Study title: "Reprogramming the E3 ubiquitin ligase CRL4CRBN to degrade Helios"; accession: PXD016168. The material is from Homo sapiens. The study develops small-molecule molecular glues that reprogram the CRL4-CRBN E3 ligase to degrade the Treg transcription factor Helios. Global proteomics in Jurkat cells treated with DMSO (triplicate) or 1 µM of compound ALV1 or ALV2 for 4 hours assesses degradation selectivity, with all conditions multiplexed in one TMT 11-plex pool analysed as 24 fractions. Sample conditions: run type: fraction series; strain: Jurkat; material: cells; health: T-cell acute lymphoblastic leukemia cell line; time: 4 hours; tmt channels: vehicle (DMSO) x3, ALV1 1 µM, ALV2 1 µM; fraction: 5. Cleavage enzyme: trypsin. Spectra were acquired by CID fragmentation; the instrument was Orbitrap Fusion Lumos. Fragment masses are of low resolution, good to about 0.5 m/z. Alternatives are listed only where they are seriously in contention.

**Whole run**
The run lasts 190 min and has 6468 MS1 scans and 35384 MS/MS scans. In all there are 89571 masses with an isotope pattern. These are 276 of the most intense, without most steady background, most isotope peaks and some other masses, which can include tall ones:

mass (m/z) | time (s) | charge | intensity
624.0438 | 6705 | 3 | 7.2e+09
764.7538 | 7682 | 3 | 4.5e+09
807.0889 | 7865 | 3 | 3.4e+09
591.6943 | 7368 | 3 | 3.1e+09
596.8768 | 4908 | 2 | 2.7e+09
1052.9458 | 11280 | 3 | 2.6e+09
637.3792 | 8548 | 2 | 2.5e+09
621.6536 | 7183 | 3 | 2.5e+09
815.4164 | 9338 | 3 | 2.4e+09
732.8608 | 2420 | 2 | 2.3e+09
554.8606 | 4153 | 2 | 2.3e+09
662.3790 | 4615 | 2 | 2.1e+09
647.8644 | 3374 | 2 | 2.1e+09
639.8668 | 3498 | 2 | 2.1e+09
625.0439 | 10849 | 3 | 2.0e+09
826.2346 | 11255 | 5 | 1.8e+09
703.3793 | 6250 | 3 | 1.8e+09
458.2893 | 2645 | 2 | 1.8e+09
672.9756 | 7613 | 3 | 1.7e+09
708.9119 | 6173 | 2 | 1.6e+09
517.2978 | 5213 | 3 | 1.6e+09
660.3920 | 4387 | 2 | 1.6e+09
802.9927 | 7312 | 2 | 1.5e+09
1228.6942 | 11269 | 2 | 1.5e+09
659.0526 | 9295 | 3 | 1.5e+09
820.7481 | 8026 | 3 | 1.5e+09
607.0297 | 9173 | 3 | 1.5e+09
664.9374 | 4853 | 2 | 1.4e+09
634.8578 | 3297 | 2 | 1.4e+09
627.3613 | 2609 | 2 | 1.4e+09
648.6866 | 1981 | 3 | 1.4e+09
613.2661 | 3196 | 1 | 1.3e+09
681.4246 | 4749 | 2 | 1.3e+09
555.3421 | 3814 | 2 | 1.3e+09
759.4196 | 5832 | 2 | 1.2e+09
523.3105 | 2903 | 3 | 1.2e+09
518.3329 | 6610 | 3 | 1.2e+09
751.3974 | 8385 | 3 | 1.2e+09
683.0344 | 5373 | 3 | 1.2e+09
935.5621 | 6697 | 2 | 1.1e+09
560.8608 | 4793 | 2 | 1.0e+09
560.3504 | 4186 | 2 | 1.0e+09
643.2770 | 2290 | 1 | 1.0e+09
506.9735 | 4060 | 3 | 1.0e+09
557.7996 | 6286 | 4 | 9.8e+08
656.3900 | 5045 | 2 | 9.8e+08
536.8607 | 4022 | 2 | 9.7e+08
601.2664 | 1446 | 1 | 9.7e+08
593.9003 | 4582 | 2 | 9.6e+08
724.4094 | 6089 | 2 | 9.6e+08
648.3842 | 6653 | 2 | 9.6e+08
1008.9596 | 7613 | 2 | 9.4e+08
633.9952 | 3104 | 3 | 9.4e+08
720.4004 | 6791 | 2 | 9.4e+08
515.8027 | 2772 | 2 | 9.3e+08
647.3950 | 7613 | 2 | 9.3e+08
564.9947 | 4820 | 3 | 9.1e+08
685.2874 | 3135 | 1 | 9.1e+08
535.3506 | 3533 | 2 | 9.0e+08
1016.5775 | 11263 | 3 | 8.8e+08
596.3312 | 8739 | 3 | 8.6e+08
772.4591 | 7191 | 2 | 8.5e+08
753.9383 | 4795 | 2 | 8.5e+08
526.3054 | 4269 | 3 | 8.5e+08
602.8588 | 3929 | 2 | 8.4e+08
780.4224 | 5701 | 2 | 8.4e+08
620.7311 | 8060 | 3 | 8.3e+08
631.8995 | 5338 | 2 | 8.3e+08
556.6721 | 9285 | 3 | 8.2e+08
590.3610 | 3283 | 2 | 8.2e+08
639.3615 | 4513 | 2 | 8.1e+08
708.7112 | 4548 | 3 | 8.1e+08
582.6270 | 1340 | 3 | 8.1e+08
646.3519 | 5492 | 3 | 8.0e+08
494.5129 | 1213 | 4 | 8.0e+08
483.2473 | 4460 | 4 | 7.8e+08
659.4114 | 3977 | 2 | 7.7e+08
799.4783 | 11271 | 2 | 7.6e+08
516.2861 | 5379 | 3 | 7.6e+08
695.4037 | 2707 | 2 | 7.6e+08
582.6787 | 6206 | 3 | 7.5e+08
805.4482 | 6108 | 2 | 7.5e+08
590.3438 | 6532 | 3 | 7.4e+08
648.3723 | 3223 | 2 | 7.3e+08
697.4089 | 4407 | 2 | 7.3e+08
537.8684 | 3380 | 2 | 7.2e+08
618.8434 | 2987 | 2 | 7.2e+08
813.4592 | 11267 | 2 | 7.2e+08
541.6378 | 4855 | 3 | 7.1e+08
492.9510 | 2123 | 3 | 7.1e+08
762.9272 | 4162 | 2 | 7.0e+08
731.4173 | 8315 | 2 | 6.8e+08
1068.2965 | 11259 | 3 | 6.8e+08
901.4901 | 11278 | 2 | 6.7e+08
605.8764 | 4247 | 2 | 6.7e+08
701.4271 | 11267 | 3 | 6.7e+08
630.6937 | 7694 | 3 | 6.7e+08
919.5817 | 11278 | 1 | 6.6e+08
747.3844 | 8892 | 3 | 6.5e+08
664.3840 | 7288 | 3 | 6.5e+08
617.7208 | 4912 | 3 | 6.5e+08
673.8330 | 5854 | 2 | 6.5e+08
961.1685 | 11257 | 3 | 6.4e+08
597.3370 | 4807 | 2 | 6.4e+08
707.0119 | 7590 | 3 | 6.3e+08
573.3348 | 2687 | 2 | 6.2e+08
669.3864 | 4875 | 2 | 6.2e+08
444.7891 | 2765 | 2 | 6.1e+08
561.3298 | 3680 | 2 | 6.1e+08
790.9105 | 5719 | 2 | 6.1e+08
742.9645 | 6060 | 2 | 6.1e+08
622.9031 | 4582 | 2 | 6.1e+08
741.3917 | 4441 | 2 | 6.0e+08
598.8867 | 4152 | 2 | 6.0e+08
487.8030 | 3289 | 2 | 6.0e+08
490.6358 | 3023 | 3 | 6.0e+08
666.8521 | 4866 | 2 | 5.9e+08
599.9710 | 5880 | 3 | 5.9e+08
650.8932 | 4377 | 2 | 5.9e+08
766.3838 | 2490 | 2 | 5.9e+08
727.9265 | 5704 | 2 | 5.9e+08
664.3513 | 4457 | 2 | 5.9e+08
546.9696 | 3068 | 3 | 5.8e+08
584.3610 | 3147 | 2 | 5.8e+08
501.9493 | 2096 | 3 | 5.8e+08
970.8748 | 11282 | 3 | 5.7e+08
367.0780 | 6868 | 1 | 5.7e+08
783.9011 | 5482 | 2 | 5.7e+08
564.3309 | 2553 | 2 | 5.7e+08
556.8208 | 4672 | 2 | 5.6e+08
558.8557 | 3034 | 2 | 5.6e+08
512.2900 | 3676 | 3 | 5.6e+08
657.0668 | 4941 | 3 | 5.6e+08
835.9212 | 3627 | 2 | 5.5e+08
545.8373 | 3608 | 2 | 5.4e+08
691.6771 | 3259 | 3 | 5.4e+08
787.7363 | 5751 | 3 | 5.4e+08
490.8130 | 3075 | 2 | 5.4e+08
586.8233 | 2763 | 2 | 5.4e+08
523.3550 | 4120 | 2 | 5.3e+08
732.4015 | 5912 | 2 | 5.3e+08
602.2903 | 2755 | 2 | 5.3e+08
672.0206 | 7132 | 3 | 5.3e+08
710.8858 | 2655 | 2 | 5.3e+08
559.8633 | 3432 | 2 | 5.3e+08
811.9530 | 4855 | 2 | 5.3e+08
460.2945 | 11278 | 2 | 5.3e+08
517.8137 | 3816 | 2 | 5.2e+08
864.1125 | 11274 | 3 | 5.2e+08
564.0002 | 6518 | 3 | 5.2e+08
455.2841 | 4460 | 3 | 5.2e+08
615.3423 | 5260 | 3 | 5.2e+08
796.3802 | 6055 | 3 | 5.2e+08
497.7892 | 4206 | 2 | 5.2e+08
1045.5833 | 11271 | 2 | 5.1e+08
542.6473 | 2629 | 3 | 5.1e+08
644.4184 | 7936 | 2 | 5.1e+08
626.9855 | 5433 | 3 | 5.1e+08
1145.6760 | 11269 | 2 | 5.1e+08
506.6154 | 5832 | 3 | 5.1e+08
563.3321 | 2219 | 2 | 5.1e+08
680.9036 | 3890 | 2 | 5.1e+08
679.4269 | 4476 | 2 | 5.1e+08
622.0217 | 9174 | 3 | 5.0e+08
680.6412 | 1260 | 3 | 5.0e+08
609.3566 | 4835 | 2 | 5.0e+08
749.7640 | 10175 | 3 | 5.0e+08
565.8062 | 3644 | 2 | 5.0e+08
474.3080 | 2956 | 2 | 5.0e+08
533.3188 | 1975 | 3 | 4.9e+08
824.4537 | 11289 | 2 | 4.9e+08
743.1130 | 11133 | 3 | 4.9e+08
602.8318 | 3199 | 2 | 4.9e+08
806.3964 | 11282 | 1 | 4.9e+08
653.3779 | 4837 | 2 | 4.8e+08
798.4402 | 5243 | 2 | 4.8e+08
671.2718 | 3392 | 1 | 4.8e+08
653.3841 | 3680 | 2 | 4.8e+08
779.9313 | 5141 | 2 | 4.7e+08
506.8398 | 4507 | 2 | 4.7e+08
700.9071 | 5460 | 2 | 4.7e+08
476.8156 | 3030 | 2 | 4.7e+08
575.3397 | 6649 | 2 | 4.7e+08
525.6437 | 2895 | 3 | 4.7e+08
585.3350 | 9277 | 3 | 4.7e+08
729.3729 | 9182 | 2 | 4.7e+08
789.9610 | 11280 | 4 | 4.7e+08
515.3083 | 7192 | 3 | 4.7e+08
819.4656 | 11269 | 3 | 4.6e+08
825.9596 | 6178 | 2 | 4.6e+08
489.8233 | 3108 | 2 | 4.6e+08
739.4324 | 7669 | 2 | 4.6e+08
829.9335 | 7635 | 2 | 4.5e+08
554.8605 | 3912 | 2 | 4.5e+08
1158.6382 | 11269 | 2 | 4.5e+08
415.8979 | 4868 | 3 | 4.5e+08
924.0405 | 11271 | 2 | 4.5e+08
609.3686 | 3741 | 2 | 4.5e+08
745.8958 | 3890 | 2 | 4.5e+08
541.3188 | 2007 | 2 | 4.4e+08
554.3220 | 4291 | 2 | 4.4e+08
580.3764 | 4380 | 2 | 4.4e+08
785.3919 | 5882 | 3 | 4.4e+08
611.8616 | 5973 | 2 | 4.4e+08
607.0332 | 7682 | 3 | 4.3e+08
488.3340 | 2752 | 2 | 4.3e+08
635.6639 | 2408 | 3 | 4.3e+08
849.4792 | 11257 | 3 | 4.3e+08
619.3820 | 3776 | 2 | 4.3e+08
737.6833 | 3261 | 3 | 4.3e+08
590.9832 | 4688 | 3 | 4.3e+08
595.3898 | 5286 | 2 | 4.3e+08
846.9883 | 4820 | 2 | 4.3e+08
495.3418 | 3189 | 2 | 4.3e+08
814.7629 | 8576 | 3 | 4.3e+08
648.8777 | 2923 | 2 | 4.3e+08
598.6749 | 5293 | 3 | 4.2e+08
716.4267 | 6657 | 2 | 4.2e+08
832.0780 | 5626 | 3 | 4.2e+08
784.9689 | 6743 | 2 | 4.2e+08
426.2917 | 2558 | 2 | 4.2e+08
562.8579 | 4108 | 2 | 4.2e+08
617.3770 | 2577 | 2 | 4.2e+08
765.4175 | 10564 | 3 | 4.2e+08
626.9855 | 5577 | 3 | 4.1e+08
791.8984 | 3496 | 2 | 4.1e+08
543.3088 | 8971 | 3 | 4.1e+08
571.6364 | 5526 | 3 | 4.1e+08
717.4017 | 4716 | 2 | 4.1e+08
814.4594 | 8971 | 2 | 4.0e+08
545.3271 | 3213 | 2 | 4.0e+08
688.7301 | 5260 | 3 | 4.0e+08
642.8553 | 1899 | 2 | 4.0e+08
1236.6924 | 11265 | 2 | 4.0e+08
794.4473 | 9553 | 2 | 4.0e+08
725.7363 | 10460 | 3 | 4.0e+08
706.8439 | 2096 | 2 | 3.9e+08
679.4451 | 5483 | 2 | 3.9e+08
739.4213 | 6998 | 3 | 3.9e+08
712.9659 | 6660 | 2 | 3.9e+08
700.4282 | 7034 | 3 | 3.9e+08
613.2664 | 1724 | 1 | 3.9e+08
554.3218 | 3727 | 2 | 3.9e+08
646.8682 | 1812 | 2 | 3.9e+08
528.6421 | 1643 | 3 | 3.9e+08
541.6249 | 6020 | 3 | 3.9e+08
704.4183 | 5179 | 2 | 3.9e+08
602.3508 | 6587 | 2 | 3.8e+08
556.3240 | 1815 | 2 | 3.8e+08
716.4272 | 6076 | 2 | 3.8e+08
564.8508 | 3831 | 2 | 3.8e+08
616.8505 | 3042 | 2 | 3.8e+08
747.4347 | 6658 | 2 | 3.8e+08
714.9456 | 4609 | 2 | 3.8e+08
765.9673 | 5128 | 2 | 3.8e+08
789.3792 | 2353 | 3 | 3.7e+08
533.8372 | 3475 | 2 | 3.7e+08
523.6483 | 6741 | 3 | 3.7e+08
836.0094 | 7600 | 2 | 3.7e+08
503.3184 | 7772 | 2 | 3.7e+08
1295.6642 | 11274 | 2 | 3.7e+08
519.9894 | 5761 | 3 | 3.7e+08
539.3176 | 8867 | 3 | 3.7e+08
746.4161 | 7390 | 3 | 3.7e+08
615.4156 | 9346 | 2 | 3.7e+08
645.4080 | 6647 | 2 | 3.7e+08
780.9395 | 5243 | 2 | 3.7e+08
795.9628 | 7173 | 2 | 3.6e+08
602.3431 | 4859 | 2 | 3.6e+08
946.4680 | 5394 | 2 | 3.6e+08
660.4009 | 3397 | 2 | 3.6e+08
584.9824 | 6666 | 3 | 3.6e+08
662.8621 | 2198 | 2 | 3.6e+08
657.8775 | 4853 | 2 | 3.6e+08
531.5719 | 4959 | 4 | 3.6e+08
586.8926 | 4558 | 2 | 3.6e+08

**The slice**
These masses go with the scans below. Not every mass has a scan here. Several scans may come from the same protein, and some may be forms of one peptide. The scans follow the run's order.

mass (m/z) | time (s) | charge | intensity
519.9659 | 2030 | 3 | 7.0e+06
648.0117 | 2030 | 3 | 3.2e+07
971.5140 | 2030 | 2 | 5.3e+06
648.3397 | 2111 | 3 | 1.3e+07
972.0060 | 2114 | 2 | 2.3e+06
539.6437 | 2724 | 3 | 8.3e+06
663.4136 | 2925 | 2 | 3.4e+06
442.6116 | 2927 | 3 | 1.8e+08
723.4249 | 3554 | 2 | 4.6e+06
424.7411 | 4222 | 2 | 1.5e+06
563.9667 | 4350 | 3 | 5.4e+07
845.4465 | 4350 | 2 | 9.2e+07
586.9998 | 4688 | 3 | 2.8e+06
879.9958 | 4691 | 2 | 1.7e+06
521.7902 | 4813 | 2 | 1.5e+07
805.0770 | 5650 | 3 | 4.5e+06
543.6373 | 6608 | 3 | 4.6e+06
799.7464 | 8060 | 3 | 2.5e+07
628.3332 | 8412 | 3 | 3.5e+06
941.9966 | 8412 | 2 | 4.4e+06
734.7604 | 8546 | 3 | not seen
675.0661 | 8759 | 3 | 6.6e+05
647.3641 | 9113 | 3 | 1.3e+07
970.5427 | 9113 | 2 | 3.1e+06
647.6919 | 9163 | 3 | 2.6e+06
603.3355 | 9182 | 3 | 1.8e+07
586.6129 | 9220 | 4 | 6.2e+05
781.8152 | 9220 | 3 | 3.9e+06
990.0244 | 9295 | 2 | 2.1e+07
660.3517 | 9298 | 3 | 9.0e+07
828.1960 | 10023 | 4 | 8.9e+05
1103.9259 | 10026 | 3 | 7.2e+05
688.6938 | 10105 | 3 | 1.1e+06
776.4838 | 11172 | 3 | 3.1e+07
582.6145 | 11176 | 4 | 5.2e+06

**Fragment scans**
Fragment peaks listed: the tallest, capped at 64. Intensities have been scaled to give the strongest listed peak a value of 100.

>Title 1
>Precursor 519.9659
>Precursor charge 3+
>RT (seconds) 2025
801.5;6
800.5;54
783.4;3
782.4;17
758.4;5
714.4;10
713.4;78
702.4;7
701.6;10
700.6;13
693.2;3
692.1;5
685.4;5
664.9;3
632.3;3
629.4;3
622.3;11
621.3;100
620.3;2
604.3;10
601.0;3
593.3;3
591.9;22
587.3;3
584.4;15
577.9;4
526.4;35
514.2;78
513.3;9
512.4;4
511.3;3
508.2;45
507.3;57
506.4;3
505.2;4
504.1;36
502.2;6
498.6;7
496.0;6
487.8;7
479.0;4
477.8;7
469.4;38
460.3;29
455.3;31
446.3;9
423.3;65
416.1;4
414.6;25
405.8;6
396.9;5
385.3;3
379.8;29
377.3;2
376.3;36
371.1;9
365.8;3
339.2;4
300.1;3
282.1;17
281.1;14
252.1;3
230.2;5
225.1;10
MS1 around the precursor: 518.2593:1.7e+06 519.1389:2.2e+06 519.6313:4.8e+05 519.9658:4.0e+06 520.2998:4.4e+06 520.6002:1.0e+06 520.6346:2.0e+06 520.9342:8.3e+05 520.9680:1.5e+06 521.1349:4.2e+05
Peak annotations:
376.3: y1
507.3: y2
621.3: y3
758.4: y4
379.8: y4++
423.3: y5++
487.8: y6++
629.4: y9++
513.3: b3
584.4: b4
713.4: b5
800.5: b6
469.4: b7++
526.4: b8++
591.9: b9++
604.3: y3-NH3
782.4: b6-H2O
460.3: b7-H2O++
514.2: p-H2O+++
377.3: y1 isotope
622.3: y3 isotope
714.4: b5 isotope
783.4: b6-H2O isotope
801.5: b6 isotope
Peptide: (+229.16)-ALVAESHNMK(+229.16) [almost certain]
Source protein: RNA polymerase-associated protein RTF1 homolog (RTF1, Q92541)

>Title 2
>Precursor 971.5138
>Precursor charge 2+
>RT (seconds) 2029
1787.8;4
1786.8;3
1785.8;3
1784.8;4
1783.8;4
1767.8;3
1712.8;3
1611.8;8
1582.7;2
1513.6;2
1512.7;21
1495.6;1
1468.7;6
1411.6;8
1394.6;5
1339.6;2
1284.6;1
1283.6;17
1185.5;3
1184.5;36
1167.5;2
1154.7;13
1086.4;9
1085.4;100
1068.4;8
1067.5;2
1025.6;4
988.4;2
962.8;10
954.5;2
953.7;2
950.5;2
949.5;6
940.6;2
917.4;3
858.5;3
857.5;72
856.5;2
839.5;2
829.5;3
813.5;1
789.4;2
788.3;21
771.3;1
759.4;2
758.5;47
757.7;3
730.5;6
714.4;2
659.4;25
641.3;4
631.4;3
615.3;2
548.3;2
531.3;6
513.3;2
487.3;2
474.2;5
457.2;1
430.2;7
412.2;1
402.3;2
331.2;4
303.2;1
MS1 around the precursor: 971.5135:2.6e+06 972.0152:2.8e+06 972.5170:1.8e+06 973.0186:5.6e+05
Peak annotations:
474.2: y4
788.3: y7
917.4: y8
988.4: y9
1085.4: y10
1184.5: y11
1283.6: y12
1411.6: y13
1512.7: y14
1611.8: y15
331.2: b1
430.2: b2
531.3: b3
659.4: b4
758.5: b5
857.5: b6
1025.6: b8
1154.7: b9
1339.6: b11
1468.7: b12
1582.7: b13
1767.8: b15
1067.5: y10-H2O
1068.4: y10-NH3
1394.6: y13-NH3
412.2: b2-H2O
513.3: b3-H2O
641.3: b4-H2O
839.5: b6-H2O
402.3: a2
631.4: a4
730.5: a5
829.5: a6
962.8: p-H2O++
759.4: b5 isotope
789.4: y7 isotope
858.5: b6 isotope
1086.4: y10 isotope
1185.5: y11 isotope
1284.6: y12 isotope
1513.6: y14 isotope
Peptide: (+229.16)-TVTQVVPAEGQENGQR [almost certain]
Source protein: Apoptotic chromatin condensation inducer in the nucleus (ACIN1, Q9UKV3)

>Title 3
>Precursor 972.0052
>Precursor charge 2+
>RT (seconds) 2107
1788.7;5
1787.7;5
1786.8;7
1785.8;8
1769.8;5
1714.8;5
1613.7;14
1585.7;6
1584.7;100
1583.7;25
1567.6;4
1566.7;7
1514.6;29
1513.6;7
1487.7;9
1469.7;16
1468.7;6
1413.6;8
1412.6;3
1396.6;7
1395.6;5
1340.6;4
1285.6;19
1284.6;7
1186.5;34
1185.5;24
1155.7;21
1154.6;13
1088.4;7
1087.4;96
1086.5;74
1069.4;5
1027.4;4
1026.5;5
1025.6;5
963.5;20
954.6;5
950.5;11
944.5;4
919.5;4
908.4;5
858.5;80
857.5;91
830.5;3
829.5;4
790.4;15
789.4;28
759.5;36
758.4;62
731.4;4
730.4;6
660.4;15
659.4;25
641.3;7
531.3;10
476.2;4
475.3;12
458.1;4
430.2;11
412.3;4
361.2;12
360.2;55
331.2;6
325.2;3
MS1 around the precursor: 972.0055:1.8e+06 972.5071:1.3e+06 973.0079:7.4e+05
Compared with scan 2, the neutral mass is about 0.98 Da heavier. The peaks in common include that scan's b2, b3, b4, b5, b6, b8, b9 and b12.
Peak annotations:
360.2: y3
475.3: y4
789.4: y7
1086.5: y10
1185.5: y11
1284.6: y12
1412.6: y13
1513.6: y14
331.2: b1
430.2: b2
531.3: b3
659.4: b4
758.4: b5
857.5: b6
954.6: b7
1025.6: b8
1154.6: b9
1468.7: b12
1583.7: b13
1069.4: y10-NH3
1395.6: y13-NH3
412.3: b2-H2O
641.3: b4-H2O
1566.7: b13-NH3
730.4: a5
829.5: a6
361.2: y3 isotope
476.2: y4 isotope
759.5: b5 isotope
790.4: y7 isotope
1567.6: b13-NH3 isotope
Peptide: (+229.16)-TVTQVVPAEGQEN(+0.98)GQR [almost certain]
Source protein: Apoptotic chromatin condensation inducer in the nucleus (ACIN1, Q9UKV3)

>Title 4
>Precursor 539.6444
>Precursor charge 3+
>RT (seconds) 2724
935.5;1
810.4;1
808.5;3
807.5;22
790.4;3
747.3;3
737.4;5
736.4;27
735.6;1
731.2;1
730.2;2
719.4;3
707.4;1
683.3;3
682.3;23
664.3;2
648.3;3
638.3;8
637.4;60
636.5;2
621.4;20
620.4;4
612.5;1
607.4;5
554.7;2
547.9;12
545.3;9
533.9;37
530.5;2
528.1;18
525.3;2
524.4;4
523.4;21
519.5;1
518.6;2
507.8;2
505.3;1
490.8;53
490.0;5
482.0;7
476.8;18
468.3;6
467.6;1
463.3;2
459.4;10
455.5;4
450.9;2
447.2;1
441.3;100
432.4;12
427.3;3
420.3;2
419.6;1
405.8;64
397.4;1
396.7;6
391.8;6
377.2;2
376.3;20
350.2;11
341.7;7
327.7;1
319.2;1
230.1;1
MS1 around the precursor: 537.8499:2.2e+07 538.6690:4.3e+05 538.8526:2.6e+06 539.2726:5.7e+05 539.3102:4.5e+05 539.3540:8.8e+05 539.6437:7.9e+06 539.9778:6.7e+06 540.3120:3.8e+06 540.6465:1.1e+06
Peak annotations:
376.3: y1
523.4: y2
637.4: y3
736.4: y4
807.5: y5
468.3: y6++
545.3: b3
682.3: b4
341.7: b4++
405.8: b5++
441.3: b6++
490.8: b7++
547.9: b8++
621.4: b9++
620.4: y3-NH3
719.4: y4-NH3
790.4: y5-NH3
432.4: b6-H2O++
533.9: p-H2O+++
377.2: y1 isotope
524.4: y2 isotope
638.3: y3 isotope
683.3: b4 isotope
737.4: y4 isotope
808.5: y5 isotope
Peptide: (+229.16)-SLDHQAVNFK(+229.16) [almost certain]
Source protein: Paired amphipathic helix protein Sin3b (SIN3B, O75182)

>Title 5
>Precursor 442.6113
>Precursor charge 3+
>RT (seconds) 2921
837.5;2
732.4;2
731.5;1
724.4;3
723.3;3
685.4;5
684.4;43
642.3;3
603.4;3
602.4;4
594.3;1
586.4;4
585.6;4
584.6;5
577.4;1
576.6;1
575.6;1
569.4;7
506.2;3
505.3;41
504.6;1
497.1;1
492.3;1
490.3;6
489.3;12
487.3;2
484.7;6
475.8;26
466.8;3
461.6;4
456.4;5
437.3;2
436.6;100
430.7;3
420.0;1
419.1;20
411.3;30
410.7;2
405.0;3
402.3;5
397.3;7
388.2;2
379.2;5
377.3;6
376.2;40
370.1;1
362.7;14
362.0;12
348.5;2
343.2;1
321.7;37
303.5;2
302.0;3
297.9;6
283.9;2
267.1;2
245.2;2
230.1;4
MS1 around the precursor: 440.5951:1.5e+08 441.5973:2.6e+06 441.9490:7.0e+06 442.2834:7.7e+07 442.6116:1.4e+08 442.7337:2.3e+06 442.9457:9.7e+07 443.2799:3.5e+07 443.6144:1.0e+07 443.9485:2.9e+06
Peak annotations:
376.2: y1
505.3: y2
642.3: y3
321.7: y3++
379.2: y4++
456.4: b2
569.4: b3
684.4: b4
411.3: b5++
475.8: b6++
487.3: y2-H2O
436.6: p-H2O+++
377.3: y1 isotope
506.2: y2 isotope
685.4: b4 isotope
Peptide: (+229.16)-ILLDHEK(+229.16) [highly likely]; alternatively (+229.16)-LFLEAFK(+229.16) [less likely]

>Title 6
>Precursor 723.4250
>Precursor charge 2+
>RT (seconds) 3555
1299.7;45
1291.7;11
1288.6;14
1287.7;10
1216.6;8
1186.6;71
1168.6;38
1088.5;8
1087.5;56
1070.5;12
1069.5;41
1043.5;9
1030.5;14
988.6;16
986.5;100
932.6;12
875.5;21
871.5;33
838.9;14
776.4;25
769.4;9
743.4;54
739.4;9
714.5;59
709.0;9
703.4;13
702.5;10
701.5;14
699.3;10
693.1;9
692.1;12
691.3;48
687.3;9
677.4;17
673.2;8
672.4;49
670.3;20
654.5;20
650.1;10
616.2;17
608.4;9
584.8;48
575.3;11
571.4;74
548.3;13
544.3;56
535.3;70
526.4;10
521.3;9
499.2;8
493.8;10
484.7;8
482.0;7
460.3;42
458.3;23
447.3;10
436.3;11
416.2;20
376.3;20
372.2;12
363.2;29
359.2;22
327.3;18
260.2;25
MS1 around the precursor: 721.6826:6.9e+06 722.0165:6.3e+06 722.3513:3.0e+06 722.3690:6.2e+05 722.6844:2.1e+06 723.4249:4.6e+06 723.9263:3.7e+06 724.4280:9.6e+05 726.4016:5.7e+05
Peak annotations:
376.3: y1
447.3: y2
548.3: y3
677.4: y4
776.4: y5
875.5: y6
932.6: y7
571.4: b6
670.3: b7
769.4: b8
359.2: y1-NH3
714.5: p-H2O++
Peptide: VAEITGVVETAK(+229.16) [almost certain]
Source protein: RNA polymerase-associated protein RTF1 homolog (RTF1, Q92541)

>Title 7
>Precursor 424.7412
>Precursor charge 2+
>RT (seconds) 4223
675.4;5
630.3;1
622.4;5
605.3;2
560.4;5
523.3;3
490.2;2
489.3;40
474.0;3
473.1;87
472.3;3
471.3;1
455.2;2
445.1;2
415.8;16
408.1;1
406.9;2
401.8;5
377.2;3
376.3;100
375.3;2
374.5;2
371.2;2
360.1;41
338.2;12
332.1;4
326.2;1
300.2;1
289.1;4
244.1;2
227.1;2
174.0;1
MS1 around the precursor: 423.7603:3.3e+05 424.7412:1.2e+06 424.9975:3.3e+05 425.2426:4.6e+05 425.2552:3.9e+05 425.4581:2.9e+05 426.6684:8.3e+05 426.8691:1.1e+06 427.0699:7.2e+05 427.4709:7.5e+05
Peak annotations: none
Peptide: unidentified

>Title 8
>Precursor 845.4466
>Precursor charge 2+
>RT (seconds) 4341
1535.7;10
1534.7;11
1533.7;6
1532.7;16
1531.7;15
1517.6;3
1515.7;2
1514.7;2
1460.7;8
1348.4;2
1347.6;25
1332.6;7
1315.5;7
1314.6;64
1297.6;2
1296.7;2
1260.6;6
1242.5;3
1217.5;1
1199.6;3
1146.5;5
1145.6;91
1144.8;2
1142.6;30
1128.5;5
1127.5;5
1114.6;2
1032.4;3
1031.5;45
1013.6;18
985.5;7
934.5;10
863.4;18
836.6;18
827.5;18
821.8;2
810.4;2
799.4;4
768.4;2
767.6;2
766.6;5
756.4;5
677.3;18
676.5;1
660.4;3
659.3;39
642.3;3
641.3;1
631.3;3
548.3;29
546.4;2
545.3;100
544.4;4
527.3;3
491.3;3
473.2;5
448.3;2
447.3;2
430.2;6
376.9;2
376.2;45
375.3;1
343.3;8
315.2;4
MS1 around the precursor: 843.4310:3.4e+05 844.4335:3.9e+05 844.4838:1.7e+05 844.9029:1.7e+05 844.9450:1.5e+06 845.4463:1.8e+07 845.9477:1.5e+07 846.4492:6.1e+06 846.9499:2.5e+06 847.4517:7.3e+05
Peak annotations:
376.2: y1
491.3: y2
548.3: y3
677.3: y4
863.4: y5
934.5: y6
1031.5: y7
1145.6: y8
1260.6: y9
1347.6: y10
343.3: b1
430.2: b2
545.3: b3
659.3: b4
756.4: b5
827.5: b6
1013.6: b7
1142.6: b8
1199.6: b9
1314.6: b10
473.2: y2-H2O
1127.5: y8-H2O
1128.5: y8-NH3
1242.5: y9-H2O
527.3: b3-H2O
641.3: b4-H2O
642.3: b4-NH3
810.4: b6-NH3
1296.7: b10-H2O
315.2: a1
631.3: a4
799.4: a6
985.5: a7
1114.6: a8
836.6: p-H2O++
546.4: b3 isotope
1032.4: y7 isotope
1146.5: y8 isotope
1315.5: b10 isotope
1348.4: y10 isotope
Peptide: (+229.16)-LSDNPAWEGDK(+229.16) [almost certain]
Source protein: Replication termination factor 2 (RTF2, Q9BY42)

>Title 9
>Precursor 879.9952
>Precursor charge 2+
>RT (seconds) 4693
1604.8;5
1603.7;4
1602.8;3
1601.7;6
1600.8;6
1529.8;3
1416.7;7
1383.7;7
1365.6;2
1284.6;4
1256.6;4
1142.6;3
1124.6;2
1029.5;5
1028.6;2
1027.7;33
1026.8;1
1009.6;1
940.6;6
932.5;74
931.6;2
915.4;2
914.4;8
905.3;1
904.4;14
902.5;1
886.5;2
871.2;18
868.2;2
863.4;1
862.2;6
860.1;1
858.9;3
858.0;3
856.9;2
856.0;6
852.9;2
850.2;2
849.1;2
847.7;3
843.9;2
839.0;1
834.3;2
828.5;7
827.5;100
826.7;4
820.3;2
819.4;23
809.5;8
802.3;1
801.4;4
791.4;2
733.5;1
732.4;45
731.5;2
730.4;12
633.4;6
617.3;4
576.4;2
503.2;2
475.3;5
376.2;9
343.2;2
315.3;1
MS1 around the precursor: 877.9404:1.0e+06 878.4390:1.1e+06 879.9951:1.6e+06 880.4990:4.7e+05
Peak annotations:
376.2: y1
576.4: y3
633.4: y4
730.4: y5
827.5: y6
940.6: y7
1027.7: y8
1142.6: y9
1416.7: y11
343.2: b1
503.2: b2
617.3: b3
732.4: b4
819.4: b5
932.5: b6
1029.5: b7
1284.6: b10
1383.7: b11
809.5: y6-H2O
1009.6: y8-H2O
1124.6: y9-H2O
801.4: b5-H2O
914.4: b6-H2O
1365.6: b11-H2O
315.3: a1
904.4: a6
871.2: p-H2O++
731.5: y5 isotope
733.5: b4 isotope
820.3: b5 isotope
828.5: y6 isotope
1028.6: y8 isotope
Peptide: (+229.16)-LC(+57.02)NDSLPPGTVK(+229.16) [almost certain]
Source protein: Exportin-6 (XPO6, Q96QU8)

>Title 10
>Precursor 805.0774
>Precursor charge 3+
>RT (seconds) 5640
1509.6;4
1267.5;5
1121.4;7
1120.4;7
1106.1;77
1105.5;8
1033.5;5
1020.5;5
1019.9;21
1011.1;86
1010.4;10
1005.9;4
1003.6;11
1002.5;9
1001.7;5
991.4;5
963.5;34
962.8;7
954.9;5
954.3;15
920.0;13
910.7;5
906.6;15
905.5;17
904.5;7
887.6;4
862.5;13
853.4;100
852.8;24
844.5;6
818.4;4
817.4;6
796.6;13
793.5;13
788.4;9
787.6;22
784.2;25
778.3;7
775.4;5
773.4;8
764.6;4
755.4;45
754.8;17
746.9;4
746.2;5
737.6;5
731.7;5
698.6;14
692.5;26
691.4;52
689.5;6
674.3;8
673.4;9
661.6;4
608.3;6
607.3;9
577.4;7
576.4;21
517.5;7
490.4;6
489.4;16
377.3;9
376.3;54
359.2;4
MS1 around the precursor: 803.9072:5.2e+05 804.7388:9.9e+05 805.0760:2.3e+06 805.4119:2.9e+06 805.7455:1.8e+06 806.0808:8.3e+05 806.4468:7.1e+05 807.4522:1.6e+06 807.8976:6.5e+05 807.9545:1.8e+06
Peak annotations:
376.3: y1
489.4: y2
576.4: y3
691.4: y4
905.5: y6
817.4: b5
904.5: b6
991.4: b7
1120.4: b8
1267.5: b9
698.6: b10++
754.8: b11++
1019.9: b16++
359.2: y1-NH3
673.4: y4-H2O
787.6: y5-NH3
887.6: y6-H2O
796.6: b12-H2O++
853.4: b13-H2O++
1010.4: b16-H2O++
377.3: y1 isotope
490.4: y2 isotope
577.4: y3 isotope
692.5: y4 isotope
818.4: b5 isotope
Peptide: (+229.16)-TEDNQSSEM(+15.99)QLTIDSLK(+229.16) [almost certain]
Source protein: Soluble lamin-associated protein of 75 kDa (FAM169A, Q9Y6X4)

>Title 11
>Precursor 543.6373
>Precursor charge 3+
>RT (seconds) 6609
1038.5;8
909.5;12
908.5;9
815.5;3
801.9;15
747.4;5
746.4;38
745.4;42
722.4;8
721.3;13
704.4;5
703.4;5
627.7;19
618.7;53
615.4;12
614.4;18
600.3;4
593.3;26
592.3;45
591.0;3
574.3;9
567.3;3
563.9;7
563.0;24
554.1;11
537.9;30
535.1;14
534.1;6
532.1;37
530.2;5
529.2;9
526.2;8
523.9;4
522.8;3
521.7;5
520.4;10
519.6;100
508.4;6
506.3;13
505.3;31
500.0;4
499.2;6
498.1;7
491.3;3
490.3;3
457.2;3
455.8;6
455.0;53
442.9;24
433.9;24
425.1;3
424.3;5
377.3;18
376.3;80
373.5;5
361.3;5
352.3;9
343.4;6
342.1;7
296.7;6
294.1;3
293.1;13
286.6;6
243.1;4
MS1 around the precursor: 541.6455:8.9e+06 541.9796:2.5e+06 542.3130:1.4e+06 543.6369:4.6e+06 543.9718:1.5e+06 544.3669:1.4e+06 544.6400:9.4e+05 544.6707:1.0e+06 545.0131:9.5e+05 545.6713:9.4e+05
Peak annotations:
376.3: y1
505.3: y2
592.3: y3
296.7: y3++
721.3: y4
361.3: y4++
442.9: y5++
508.4: y6++
600.3: y8++
614.4: b4
745.4: b5
908.5: b6
455.0: b6++
519.6: b7++
563.0: b8++
627.7: b9++
574.3: y3-H2O
703.4: y4-H2O
433.9: y5-H2O++
537.9: p-H2O+++
377.3: y1 isotope
506.3: y2 isotope
Peptide: (+229.16)-SLALMYESEK(+229.16) [almost certain]
Source protein: Synaptosomal-associated protein 29 (SNAP29, O95721)

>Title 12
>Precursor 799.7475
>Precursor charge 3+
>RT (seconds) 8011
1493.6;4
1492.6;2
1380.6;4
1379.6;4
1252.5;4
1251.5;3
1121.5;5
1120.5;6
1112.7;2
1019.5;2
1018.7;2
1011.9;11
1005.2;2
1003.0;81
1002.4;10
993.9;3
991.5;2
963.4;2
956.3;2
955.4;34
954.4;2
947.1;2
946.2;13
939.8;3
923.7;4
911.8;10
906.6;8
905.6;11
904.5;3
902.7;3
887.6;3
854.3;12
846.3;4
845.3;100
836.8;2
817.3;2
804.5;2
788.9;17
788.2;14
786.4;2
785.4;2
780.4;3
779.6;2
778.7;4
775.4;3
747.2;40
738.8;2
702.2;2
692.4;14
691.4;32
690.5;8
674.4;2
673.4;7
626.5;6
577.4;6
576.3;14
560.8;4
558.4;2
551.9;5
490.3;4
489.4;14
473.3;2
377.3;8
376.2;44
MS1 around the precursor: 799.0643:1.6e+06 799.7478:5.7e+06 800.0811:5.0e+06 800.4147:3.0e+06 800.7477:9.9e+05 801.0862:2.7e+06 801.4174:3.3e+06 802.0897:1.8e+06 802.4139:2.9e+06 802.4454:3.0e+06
Compared with scan 10, the neutral mass is about 15.99 Da lighter. The peaks in common include that scan's b6, b7, b8, y1, y2, y3, y4 and y6. Shifted by that mass, divided by the ion's charge: that scan's b9 to 1251.5, b10++ to 690.5, b16++ to 1011.9.
Peak annotations:
376.2: y1
489.4: y2
576.3: y3
691.4: y4
804.5: y5
905.6: y6
1018.7: y7
817.3: b5
904.5: b6
991.5: b7
1120.5: b8
560.8: b8++
1251.5: b9
626.5: b9++
1379.6: b10
690.5: b10++
1492.6: b11
854.3: b13++
955.4: b15++
1011.9: b16++
673.4: y4-H2O
887.6: y6-H2O
551.9: b8-H2O++
946.2: b15-H2O++
1002.4: b16-H2O++
747.2: b11++ or y11++
911.8: y14++ or b14++
377.3: y1 isotope
490.3: y2 isotope
577.4: y3 isotope
692.4: y4 isotope
906.6: y6 isotope
1019.5: y7 isotope
1380.6: b10 isotope
Peptide: (+229.16)-TEDNQSSEMQLTIDSLK(+229.16) [almost certain]
Source protein: Soluble lamin-associated protein of 75 kDa (FAM169A, Q9Y6X4)

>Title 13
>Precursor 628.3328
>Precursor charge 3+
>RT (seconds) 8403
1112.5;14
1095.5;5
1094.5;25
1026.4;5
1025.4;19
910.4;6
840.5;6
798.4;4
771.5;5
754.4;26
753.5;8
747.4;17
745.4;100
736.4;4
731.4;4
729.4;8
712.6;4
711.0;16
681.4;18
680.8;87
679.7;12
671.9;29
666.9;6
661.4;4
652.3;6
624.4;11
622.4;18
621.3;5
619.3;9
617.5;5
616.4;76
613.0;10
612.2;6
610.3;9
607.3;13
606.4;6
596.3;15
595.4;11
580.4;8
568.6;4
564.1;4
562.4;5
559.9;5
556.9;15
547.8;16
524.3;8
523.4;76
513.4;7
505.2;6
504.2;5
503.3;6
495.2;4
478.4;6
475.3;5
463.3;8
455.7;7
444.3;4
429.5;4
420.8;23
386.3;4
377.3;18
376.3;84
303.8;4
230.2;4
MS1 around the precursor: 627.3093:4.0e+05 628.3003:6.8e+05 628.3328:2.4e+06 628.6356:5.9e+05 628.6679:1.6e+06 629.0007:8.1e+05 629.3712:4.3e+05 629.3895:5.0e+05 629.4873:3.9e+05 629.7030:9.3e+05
Peak annotations:
376.3: y1
523.4: y2
624.4: y3
771.5: y4
386.3: y4++
444.3: b2
747.4: b5
910.4: b6
455.7: b6++
1025.4: b7
1112.5: b8
556.9: b8++
680.8: b10++
606.4: y3-H2O
607.3: y3-NH3
753.5: y4-H2O
840.5: y5-H2O
729.4: b5-H2O
1094.5: b8-H2O
547.8: b8-H2O++
621.3: b9-H2O++
671.9: b10-H2O++
745.4: b11-H2O++
503.3: a3
754.4: b11++ or y4-NH3
622.4: p-H2O+++
377.3: y1 isotope
524.3: y2 isotope
1026.4: b7 isotope
1095.5: b8-H2O isotope
Peptide: (+229.16)-ITSTDYDSFTFK(+229.16) [almost certain]
Source protein: PR domain zinc finger protein 10 (PRDM10, Q9NQV6)

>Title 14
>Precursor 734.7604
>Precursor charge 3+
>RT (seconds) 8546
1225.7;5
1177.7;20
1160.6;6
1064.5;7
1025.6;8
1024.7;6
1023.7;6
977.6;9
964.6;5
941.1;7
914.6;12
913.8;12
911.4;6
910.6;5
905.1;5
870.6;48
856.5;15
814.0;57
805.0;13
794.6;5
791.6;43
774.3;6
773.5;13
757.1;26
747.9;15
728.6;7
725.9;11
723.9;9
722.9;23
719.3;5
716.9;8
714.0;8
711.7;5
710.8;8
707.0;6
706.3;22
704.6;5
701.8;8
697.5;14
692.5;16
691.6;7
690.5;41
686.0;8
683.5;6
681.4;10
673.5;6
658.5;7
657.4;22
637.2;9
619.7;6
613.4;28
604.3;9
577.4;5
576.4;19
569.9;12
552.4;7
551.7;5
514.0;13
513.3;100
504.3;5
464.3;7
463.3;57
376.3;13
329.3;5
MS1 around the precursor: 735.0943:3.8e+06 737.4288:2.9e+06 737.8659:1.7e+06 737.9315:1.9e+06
Peak annotations:
376.3: y1
463.3: y2
576.4: y3
690.5: y4
791.6: y5
977.6: y6
1064.5: y7
1177.7: y8
910.6: b6
1025.6: b7
513.3: b7++
569.9: b8++
1225.7: b9
613.4: b9++
706.3: b10++
757.1: b11++
814.0: b12++
870.6: b13++
673.5: y4-NH3
773.5: y5-H2O
692.5: b4-H2O
504.3: b7-H2O++
604.3: b9-H2O++
697.5: b10-H2O++
747.9: b11-H2O++
805.0: b12-H2O++
464.3: y2 isotope
577.4: y3 isotope
691.6: y4 isotope
774.3: y5-H2O isotope
Peptide: (+229.16)-RQPVSLDLSWTNISK(+229.16) [almost certain]
Source protein: Lysine-specific demethylase 2A (KDM2A, Q9Y2K7) (or a close relative)

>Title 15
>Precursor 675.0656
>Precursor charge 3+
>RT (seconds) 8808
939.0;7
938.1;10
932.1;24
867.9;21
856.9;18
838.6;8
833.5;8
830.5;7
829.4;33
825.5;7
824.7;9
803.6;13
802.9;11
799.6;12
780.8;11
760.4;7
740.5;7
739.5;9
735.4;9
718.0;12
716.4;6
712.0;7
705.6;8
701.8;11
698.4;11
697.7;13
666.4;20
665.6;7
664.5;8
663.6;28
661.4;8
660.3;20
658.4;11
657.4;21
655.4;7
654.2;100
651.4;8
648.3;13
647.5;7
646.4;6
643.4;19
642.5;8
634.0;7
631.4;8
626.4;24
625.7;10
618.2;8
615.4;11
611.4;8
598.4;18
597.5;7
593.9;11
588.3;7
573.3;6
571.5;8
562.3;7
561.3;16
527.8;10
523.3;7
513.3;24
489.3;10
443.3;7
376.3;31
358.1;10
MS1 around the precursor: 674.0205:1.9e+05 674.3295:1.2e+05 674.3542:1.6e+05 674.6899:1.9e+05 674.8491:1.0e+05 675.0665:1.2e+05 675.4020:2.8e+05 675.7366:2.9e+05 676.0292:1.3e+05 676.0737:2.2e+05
Peak annotations: none
Peptide: no reliable match

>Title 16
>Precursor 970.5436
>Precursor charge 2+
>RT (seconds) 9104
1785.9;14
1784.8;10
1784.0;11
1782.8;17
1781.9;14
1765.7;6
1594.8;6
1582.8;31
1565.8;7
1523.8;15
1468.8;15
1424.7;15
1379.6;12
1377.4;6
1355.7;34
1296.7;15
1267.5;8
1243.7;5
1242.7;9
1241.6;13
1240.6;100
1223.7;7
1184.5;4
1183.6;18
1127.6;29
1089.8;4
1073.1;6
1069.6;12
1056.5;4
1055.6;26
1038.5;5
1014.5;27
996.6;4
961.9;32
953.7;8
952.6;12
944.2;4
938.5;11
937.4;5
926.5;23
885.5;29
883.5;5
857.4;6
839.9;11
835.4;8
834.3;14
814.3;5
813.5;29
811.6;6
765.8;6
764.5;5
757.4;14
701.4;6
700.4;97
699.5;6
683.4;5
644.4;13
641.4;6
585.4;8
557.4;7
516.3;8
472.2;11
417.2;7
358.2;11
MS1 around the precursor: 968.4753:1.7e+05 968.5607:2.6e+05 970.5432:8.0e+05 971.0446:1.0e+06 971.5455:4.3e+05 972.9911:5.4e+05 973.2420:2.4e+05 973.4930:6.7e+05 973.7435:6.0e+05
Peak annotations:
417.2: y4
516.3: y5
644.4: y6
757.4: y7
885.5: y8
1014.5: y9
1127.6: y10
1240.6: y11
1355.7: y12
1468.8: y13
1582.8: y14
358.2: b1
472.2: b2
585.4: b3
700.4: b4
813.5: b5
926.5: b6
1055.6: b7
1183.6: b8
1296.7: b9
1424.7: b10
1523.8: b11
1594.8: b12
996.6: y9-H2O
1223.7: y11-NH3
1565.8: y14-NH3
683.4: b4-NH3
1038.5: b7-NH3
557.4: a3
961.9: p-H2O++
701.4: b4 isotope
814.3: b5 isotope
1056.5: b7 isotope
1184.5: b8 isotope
1241.6: y11 isotope
Peptide: (+229.16)-QNLDLLEQLQVANGR [almost certain]
Source protein: TBC1 domain family member 1 (TBC1D1, Q86TI0)

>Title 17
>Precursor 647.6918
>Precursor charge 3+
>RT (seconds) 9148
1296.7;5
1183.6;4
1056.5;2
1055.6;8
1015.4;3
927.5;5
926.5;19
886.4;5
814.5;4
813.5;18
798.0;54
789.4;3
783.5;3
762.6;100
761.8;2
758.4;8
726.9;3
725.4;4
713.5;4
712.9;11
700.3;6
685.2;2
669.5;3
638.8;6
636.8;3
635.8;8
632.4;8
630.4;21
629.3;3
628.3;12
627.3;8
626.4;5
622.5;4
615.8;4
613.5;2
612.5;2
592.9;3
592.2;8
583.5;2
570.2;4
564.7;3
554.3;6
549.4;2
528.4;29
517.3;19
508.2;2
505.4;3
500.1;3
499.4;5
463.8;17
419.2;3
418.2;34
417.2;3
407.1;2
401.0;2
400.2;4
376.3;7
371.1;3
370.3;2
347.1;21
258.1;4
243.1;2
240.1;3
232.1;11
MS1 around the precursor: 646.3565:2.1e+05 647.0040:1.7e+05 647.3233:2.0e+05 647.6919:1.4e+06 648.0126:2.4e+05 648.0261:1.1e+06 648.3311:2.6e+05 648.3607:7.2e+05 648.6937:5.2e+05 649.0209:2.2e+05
Compared with scan 16, the neutral mass is about 0.98 Da heavier. Recurring here: scan 16's b4, b5, b6, b7, b8 and b9.
Peak annotations:
232.1: y2
347.1: y3
418.2: y4
517.3: y5
758.4: y7
886.4: y8
1015.4: y9
508.2: y9++
564.7: y10++
700.3: b4
813.5: b5
926.5: b6
463.8: b6++
1055.6: b7
528.4: b7++
1183.6: b8
1296.7: b9
712.9: b10++
762.6: b11++
798.0: b12++
400.2: y4-H2O
627.3: y6-H2O
628.3: y6-NH3
419.2: y4 isotope
629.3: y6-NH3 isotope
814.5: b5 isotope
927.5: b6 isotope
1056.5: b7 isotope
Peptide: (+229.16)-QNLDLLEQLQVAN(+0.98)GR [almost certain]
Source protein: TBC1 domain family member 1 (TBC1D1, Q86TI0)

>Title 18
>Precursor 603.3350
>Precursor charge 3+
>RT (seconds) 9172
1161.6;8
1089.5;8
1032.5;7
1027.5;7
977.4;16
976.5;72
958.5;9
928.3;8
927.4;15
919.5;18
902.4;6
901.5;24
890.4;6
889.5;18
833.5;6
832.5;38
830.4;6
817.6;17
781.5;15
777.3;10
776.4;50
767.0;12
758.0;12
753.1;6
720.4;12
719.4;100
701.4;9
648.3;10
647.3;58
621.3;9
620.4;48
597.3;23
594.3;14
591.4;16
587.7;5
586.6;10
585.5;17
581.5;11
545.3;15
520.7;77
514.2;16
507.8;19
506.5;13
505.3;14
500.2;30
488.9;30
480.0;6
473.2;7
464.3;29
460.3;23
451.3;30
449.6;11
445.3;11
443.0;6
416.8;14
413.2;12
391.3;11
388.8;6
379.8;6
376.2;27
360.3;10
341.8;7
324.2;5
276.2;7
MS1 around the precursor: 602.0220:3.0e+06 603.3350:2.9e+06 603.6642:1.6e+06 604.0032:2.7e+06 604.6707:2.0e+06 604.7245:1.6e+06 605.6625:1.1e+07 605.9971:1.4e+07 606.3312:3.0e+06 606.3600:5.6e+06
Peak annotations:
276.2: y2
413.2: y3
500.2: y4
647.3: y5
324.2: y5++
776.4: y6
388.8: y6++
889.5: y7
445.3: y7++
976.5: y8
488.9: y8++
1089.5: y9
545.3: y9++
620.4: b3
719.4: b4
832.5: b5
919.5: b6
460.3: b6++
1032.5: b7
1161.6: b8
581.5: b8++
767.0: b11++
817.6: b12++
379.8: y6-H2O++
958.5: y8-H2O
480.0: y8-H2O++
701.4: b4-H2O
901.5: b6-H2O
451.3: b6-H2O++
507.8: b7-H2O++
758.0: b11-H2O++
597.3: p-H2O+++
621.3: b3 isotope
648.3: y5 isotope
720.4: b4 isotope
777.3: y6 isotope
833.5: b5 isotope
890.4: y7 isotope
902.4: b6-H2O isotope
977.4: y8 isotope
Peptide: (+229.16)-LYNVISLEFSHTR [almost certain]
Source protein: Lysine-specific demethylase 2A (KDM2A, Q9Y2K7)

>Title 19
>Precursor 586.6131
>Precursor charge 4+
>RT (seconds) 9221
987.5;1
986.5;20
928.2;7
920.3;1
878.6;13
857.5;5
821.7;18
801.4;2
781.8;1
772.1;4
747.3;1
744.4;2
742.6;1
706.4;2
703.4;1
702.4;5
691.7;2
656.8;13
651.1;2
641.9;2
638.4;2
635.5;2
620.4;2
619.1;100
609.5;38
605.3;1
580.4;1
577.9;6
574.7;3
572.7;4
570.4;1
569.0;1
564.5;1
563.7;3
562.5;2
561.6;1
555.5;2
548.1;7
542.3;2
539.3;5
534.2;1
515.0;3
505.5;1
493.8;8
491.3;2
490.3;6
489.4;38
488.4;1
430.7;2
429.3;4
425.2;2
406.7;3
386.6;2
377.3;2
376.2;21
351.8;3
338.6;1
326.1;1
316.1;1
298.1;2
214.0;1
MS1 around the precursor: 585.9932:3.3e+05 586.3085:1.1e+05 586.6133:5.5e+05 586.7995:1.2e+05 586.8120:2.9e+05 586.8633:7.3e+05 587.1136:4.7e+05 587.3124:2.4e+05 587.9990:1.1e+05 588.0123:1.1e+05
Peak annotations:
376.2: y1
489.4: y2
702.4: y4
351.8: y4++
563.7: y8++
609.5: b7++
772.1: b10++
821.7: b11++
878.6: b12++
928.2: b13++
706.4: b9-H2O++
377.3: y1 isotope
490.3: y2 isotope
703.4: y4 isotope
Peptide: (+229.16)-VEAM(+15.99)ALK(+229.16)PDLVNVIK(+229.16) [almost certain]
Source protein: DNA polymerase alpha catalytic subunit (POLA1, P09884)

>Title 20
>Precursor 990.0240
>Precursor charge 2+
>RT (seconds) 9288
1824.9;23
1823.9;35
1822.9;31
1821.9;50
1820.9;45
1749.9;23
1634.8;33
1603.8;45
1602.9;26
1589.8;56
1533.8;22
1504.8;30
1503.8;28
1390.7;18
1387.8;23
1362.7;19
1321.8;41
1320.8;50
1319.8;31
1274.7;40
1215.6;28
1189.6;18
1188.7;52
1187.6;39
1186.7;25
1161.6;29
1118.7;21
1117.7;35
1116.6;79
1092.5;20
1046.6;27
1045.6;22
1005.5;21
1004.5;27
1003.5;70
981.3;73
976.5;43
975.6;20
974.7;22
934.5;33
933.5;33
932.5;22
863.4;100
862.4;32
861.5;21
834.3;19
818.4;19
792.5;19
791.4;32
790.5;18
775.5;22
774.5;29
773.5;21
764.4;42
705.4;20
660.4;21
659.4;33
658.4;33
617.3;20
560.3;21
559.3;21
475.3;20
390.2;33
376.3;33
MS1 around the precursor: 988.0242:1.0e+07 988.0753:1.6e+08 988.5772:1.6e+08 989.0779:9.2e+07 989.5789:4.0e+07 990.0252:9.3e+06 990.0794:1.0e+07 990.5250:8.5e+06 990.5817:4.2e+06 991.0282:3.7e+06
Peak annotations:
390.2: y3
705.4: y6
818.4: y7
1003.5: y9
1116.6: y10
1215.6: y11
1362.7: y12
1533.8: y14
1634.8: y15
617.3: b4
764.4: b5
863.4: b6
976.5: b7
1161.6: b9
1274.7: b10
1387.8: b11
1589.8: b13
475.3: a3
981.3: p-H2O++
1004.5: y9 isotope
1117.7: y10 isotope
Peptide: (+229.16)-DTGNFVIGQILSDQSR [almost certain]
Source protein: DNA polymerase alpha catalytic subunit (POLA1, P09884)

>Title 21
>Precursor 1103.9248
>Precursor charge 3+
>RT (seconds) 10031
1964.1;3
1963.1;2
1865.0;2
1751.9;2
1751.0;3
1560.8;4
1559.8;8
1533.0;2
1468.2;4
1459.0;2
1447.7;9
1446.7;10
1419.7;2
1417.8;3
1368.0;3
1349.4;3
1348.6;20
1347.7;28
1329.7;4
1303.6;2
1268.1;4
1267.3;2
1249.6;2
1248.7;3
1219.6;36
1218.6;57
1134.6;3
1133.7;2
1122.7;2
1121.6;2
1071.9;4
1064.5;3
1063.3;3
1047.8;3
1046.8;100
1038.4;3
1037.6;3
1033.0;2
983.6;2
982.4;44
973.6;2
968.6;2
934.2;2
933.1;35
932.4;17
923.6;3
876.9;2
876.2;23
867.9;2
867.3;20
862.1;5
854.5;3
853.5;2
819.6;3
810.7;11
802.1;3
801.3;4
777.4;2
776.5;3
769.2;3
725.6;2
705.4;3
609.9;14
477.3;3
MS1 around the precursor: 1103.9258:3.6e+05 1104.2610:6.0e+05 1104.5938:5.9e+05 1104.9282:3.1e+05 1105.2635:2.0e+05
Peak annotations:
477.3: y2
705.4: y4
776.5: y5
1064.5: y7
1121.6: y8
1218.6: y9
609.9: y9++
1347.7: y10
1446.7: y11
1559.8: y12
1133.7: b8
1248.7: b9
725.6: b11++
819.6: b13++
1751.0: b14
876.2: b14++
932.4: b15++
1963.1: b16
982.4: b16++
1046.8: b17++
1268.1: b21++
923.6: b15-H2O++
1037.6: b17-H2O++
810.7: b13-H2O++ or b13-NH3++
867.3: b14-H2O++ or b14-NH3++
777.4: y5 isotope
1219.6: y9 isotope
1249.6: b9 isotope
1348.6: y10 isotope
1447.7: y11 isotope
1560.8: y12 isotope
1751.9: b14 isotope
Peptide: (+229.16)-LHGPC(+57.02)LIIDSNSTILVEPGC(+57.02)QAEVTK(+229.16) [almost certain]
Source protein: 5-oxoprolinase (OPLAH, O14841)

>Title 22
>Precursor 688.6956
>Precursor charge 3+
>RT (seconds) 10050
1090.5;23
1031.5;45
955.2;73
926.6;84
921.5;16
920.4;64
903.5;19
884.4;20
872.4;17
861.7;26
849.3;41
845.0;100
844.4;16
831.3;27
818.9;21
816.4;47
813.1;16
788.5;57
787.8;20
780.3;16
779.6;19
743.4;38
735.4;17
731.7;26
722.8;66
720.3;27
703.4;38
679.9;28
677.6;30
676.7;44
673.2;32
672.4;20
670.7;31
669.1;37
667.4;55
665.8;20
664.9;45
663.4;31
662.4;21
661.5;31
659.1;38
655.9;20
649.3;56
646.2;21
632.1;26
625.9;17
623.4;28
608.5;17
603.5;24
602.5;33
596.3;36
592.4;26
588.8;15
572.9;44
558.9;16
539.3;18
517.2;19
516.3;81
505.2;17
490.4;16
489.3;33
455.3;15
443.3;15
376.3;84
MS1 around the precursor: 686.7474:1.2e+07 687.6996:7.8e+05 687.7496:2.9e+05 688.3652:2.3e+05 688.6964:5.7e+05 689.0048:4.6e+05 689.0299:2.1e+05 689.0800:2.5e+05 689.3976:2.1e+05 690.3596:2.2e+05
Peak annotations:
455.3: y4
592.4: y5
649.3: y6
720.3: y7
849.3: y8
920.4: y9
1090.5: y11
703.4: b4
816.4: b5
903.5: b6
1031.5: b8
572.9: b9++
608.5: b10++
673.2: b11++
926.6: b16++
955.2: b17++
831.3: y8-H2O
489.3: a3
921.5: y9 isotope
Peptide: (+229.16)-SVTWISAGLAEAGHLEGH [almost certain]
Source protein: F-box only protein 22 (FBXO22, Q8NEZ5)

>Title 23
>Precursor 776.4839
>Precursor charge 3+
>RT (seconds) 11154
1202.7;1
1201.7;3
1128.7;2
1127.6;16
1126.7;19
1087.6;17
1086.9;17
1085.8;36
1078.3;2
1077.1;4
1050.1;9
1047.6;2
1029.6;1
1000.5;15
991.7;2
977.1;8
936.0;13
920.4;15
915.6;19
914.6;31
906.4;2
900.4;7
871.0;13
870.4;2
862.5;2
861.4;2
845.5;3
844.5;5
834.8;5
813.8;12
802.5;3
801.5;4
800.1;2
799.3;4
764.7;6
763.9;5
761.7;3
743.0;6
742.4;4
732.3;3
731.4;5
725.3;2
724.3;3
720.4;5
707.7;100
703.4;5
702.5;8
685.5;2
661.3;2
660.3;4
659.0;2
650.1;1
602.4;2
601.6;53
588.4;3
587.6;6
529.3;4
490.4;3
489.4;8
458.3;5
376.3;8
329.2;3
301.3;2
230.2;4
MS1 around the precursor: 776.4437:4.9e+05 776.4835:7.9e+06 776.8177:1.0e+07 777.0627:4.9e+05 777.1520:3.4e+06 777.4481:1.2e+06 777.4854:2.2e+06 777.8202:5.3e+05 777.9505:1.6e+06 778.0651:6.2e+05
Compared with scan 19, the neutral mass is about 15.99 Da lighter. Shared peaks include scan 19's y1, y2 and y4. Shifted by that mass, divided by the ion's charge: that scan's b7++ to 601.6, b10++ to 763.9, b11++ to 813.8, b13++ to 920.4.
Peak annotations:
376.3: y1
489.4: y2
702.5: y4
801.5: y5
914.6: y6
1029.6: y7
1126.7: y8
742.4: y9++
799.3: y10++
936.0: y13++
1000.5: y14++
329.2: b1
458.3: b2
529.3: b3
660.3: b4
731.4: b5
844.5: b6
1201.7: b7
601.6: b7++
707.7: b9++
763.9: b10++
813.8: b11++
920.4: b13++
490.4: y2 isotope
661.3: b4 isotope
732.3: b5 isotope
802.5: y5 isotope
845.5: b6 isotope
915.6: y6 isotope
1127.6: y8 isotope
1202.7: b7 isotope
Peptide: (+229.16)-VEAMALK(+229.16)PDLVNVIK(+229.16) [almost certain]
Source protein: DNA polymerase alpha catalytic subunit (POLA1, P09884)

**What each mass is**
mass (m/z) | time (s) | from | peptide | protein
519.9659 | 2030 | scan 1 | (+229.16)-ALVAESHNMK(+229.16) | RTF1
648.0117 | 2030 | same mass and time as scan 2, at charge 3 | (+229.16)-TVTQVVPAEGQENGQR | ACIN1
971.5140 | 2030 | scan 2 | (+229.16)-TVTQVVPAEGQENGQR | ACIN1
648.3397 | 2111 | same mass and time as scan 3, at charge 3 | (+229.16)-TVTQVVPAEGQEN(+0.98)GQR | ACIN1
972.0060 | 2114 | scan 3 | (+229.16)-TVTQVVPAEGQEN(+0.98)GQR | ACIN1
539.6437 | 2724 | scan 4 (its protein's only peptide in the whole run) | (+229.16)-SLDHQAVNFK(+229.16) | SIN3B (rests on one peptide)
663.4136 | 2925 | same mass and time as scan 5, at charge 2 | (+229.16)-ILLDHEK(+229.16) | -
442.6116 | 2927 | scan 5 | (+229.16)-ILLDHEK(+229.16) | -
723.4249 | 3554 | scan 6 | VAEITGVVETAK(+229.16) | RTF1
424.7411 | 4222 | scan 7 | no label | -
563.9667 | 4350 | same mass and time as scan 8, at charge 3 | (+229.16)-LSDNPAWEGDK(+229.16) | RTF2
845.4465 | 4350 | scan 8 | (+229.16)-LSDNPAWEGDK(+229.16) | RTF2
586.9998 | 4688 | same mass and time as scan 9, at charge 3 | (+229.16)-LC(+57.02)NDSLPPGTVK(+229.16) | XPO6
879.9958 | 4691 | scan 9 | (+229.16)-LC(+57.02)NDSLPPGTVK(+229.16) | XPO6
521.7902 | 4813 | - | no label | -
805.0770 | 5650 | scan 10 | (+229.16)-TEDNQSSEM(+15.99)QLTIDSLK(+229.16) | FAM169A
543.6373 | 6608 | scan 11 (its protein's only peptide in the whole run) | (+229.16)-SLALMYESEK(+229.16) | SNAP29 (rests on one peptide)
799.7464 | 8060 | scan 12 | (+229.16)-TEDNQSSEMQLTIDSLK(+229.16) | FAM169A
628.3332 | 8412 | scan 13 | (+229.16)-ITSTDYDSFTFK(+229.16) | PRDM10
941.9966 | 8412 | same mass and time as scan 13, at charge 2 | (+229.16)-ITSTDYDSFTFK(+229.16) | PRDM10
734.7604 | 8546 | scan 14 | (+229.16)-RQPVSLDLSWTNISK(+229.16) | KDM2A (or a close relative)
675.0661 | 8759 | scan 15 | no label | -
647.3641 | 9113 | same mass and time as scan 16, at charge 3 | (+229.16)-QNLDLLEQLQVANGR | TBC1D1
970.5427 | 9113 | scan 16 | (+229.16)-QNLDLLEQLQVANGR | TBC1D1
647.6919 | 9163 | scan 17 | (+229.16)-QNLDLLEQLQVAN(+0.98)GR | TBC1D1
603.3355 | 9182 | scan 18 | (+229.16)-LYNVISLEFSHTR | KDM2A
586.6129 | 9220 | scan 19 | (+229.16)-VEAM(+15.99)ALK(+229.16)PDLVNVIK(+229.16) | POLA1
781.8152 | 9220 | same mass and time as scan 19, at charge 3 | (+229.16)-VEAM(+15.99)ALK(+229.16)PDLVNVIK(+229.16) | POLA1
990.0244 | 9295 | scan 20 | (+229.16)-DTGNFVIGQILSDQSR | POLA1
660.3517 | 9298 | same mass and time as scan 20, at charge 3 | (+229.16)-DTGNFVIGQILSDQSR | POLA1
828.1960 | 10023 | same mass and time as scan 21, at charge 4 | (+229.16)-LHGPC(+57.02)LIIDSNSTILVEPGC(+57.02)QAEVTK(+229.16) | OPLAH
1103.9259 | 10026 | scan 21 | (+229.16)-LHGPC(+57.02)LIIDSNSTILVEPGC(+57.02)QAEVTK(+229.16) | OPLAH
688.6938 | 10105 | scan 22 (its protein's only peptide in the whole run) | (+229.16)-SVTWISAGLAEAGHLEGH | FBXO22 (rests on one peptide)
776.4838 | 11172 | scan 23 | (+229.16)-VEAMALK(+229.16)PDLVNVIK(+229.16) | POLA1
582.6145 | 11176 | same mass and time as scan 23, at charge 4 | (+229.16)-VEAMALK(+229.16)PDLVNVIK(+229.16) | POLA1

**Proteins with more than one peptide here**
- Scans 1 and 6: 2 peptides of RNA polymerase-associated protein RTF1 homolog (RTF1, Q92541). These scans cover residues 402-413 and 578-587 of its 710 residues.
- Scans 14 and 18: 2 peptides of Lysine-specific demethylase 2A (KDM2A, Q9Y2K7). These scans cover residues 140-152 and 952-966 of its 1162 residues. 1 of the peptides could also come from a close relative.
- Scans 19, 20 and 23: 2 peptides of DNA polymerase alpha catalytic subunit (POLA1, P09884). These scans cover residues 516-530 and 1090-1105 of its 1462 residues.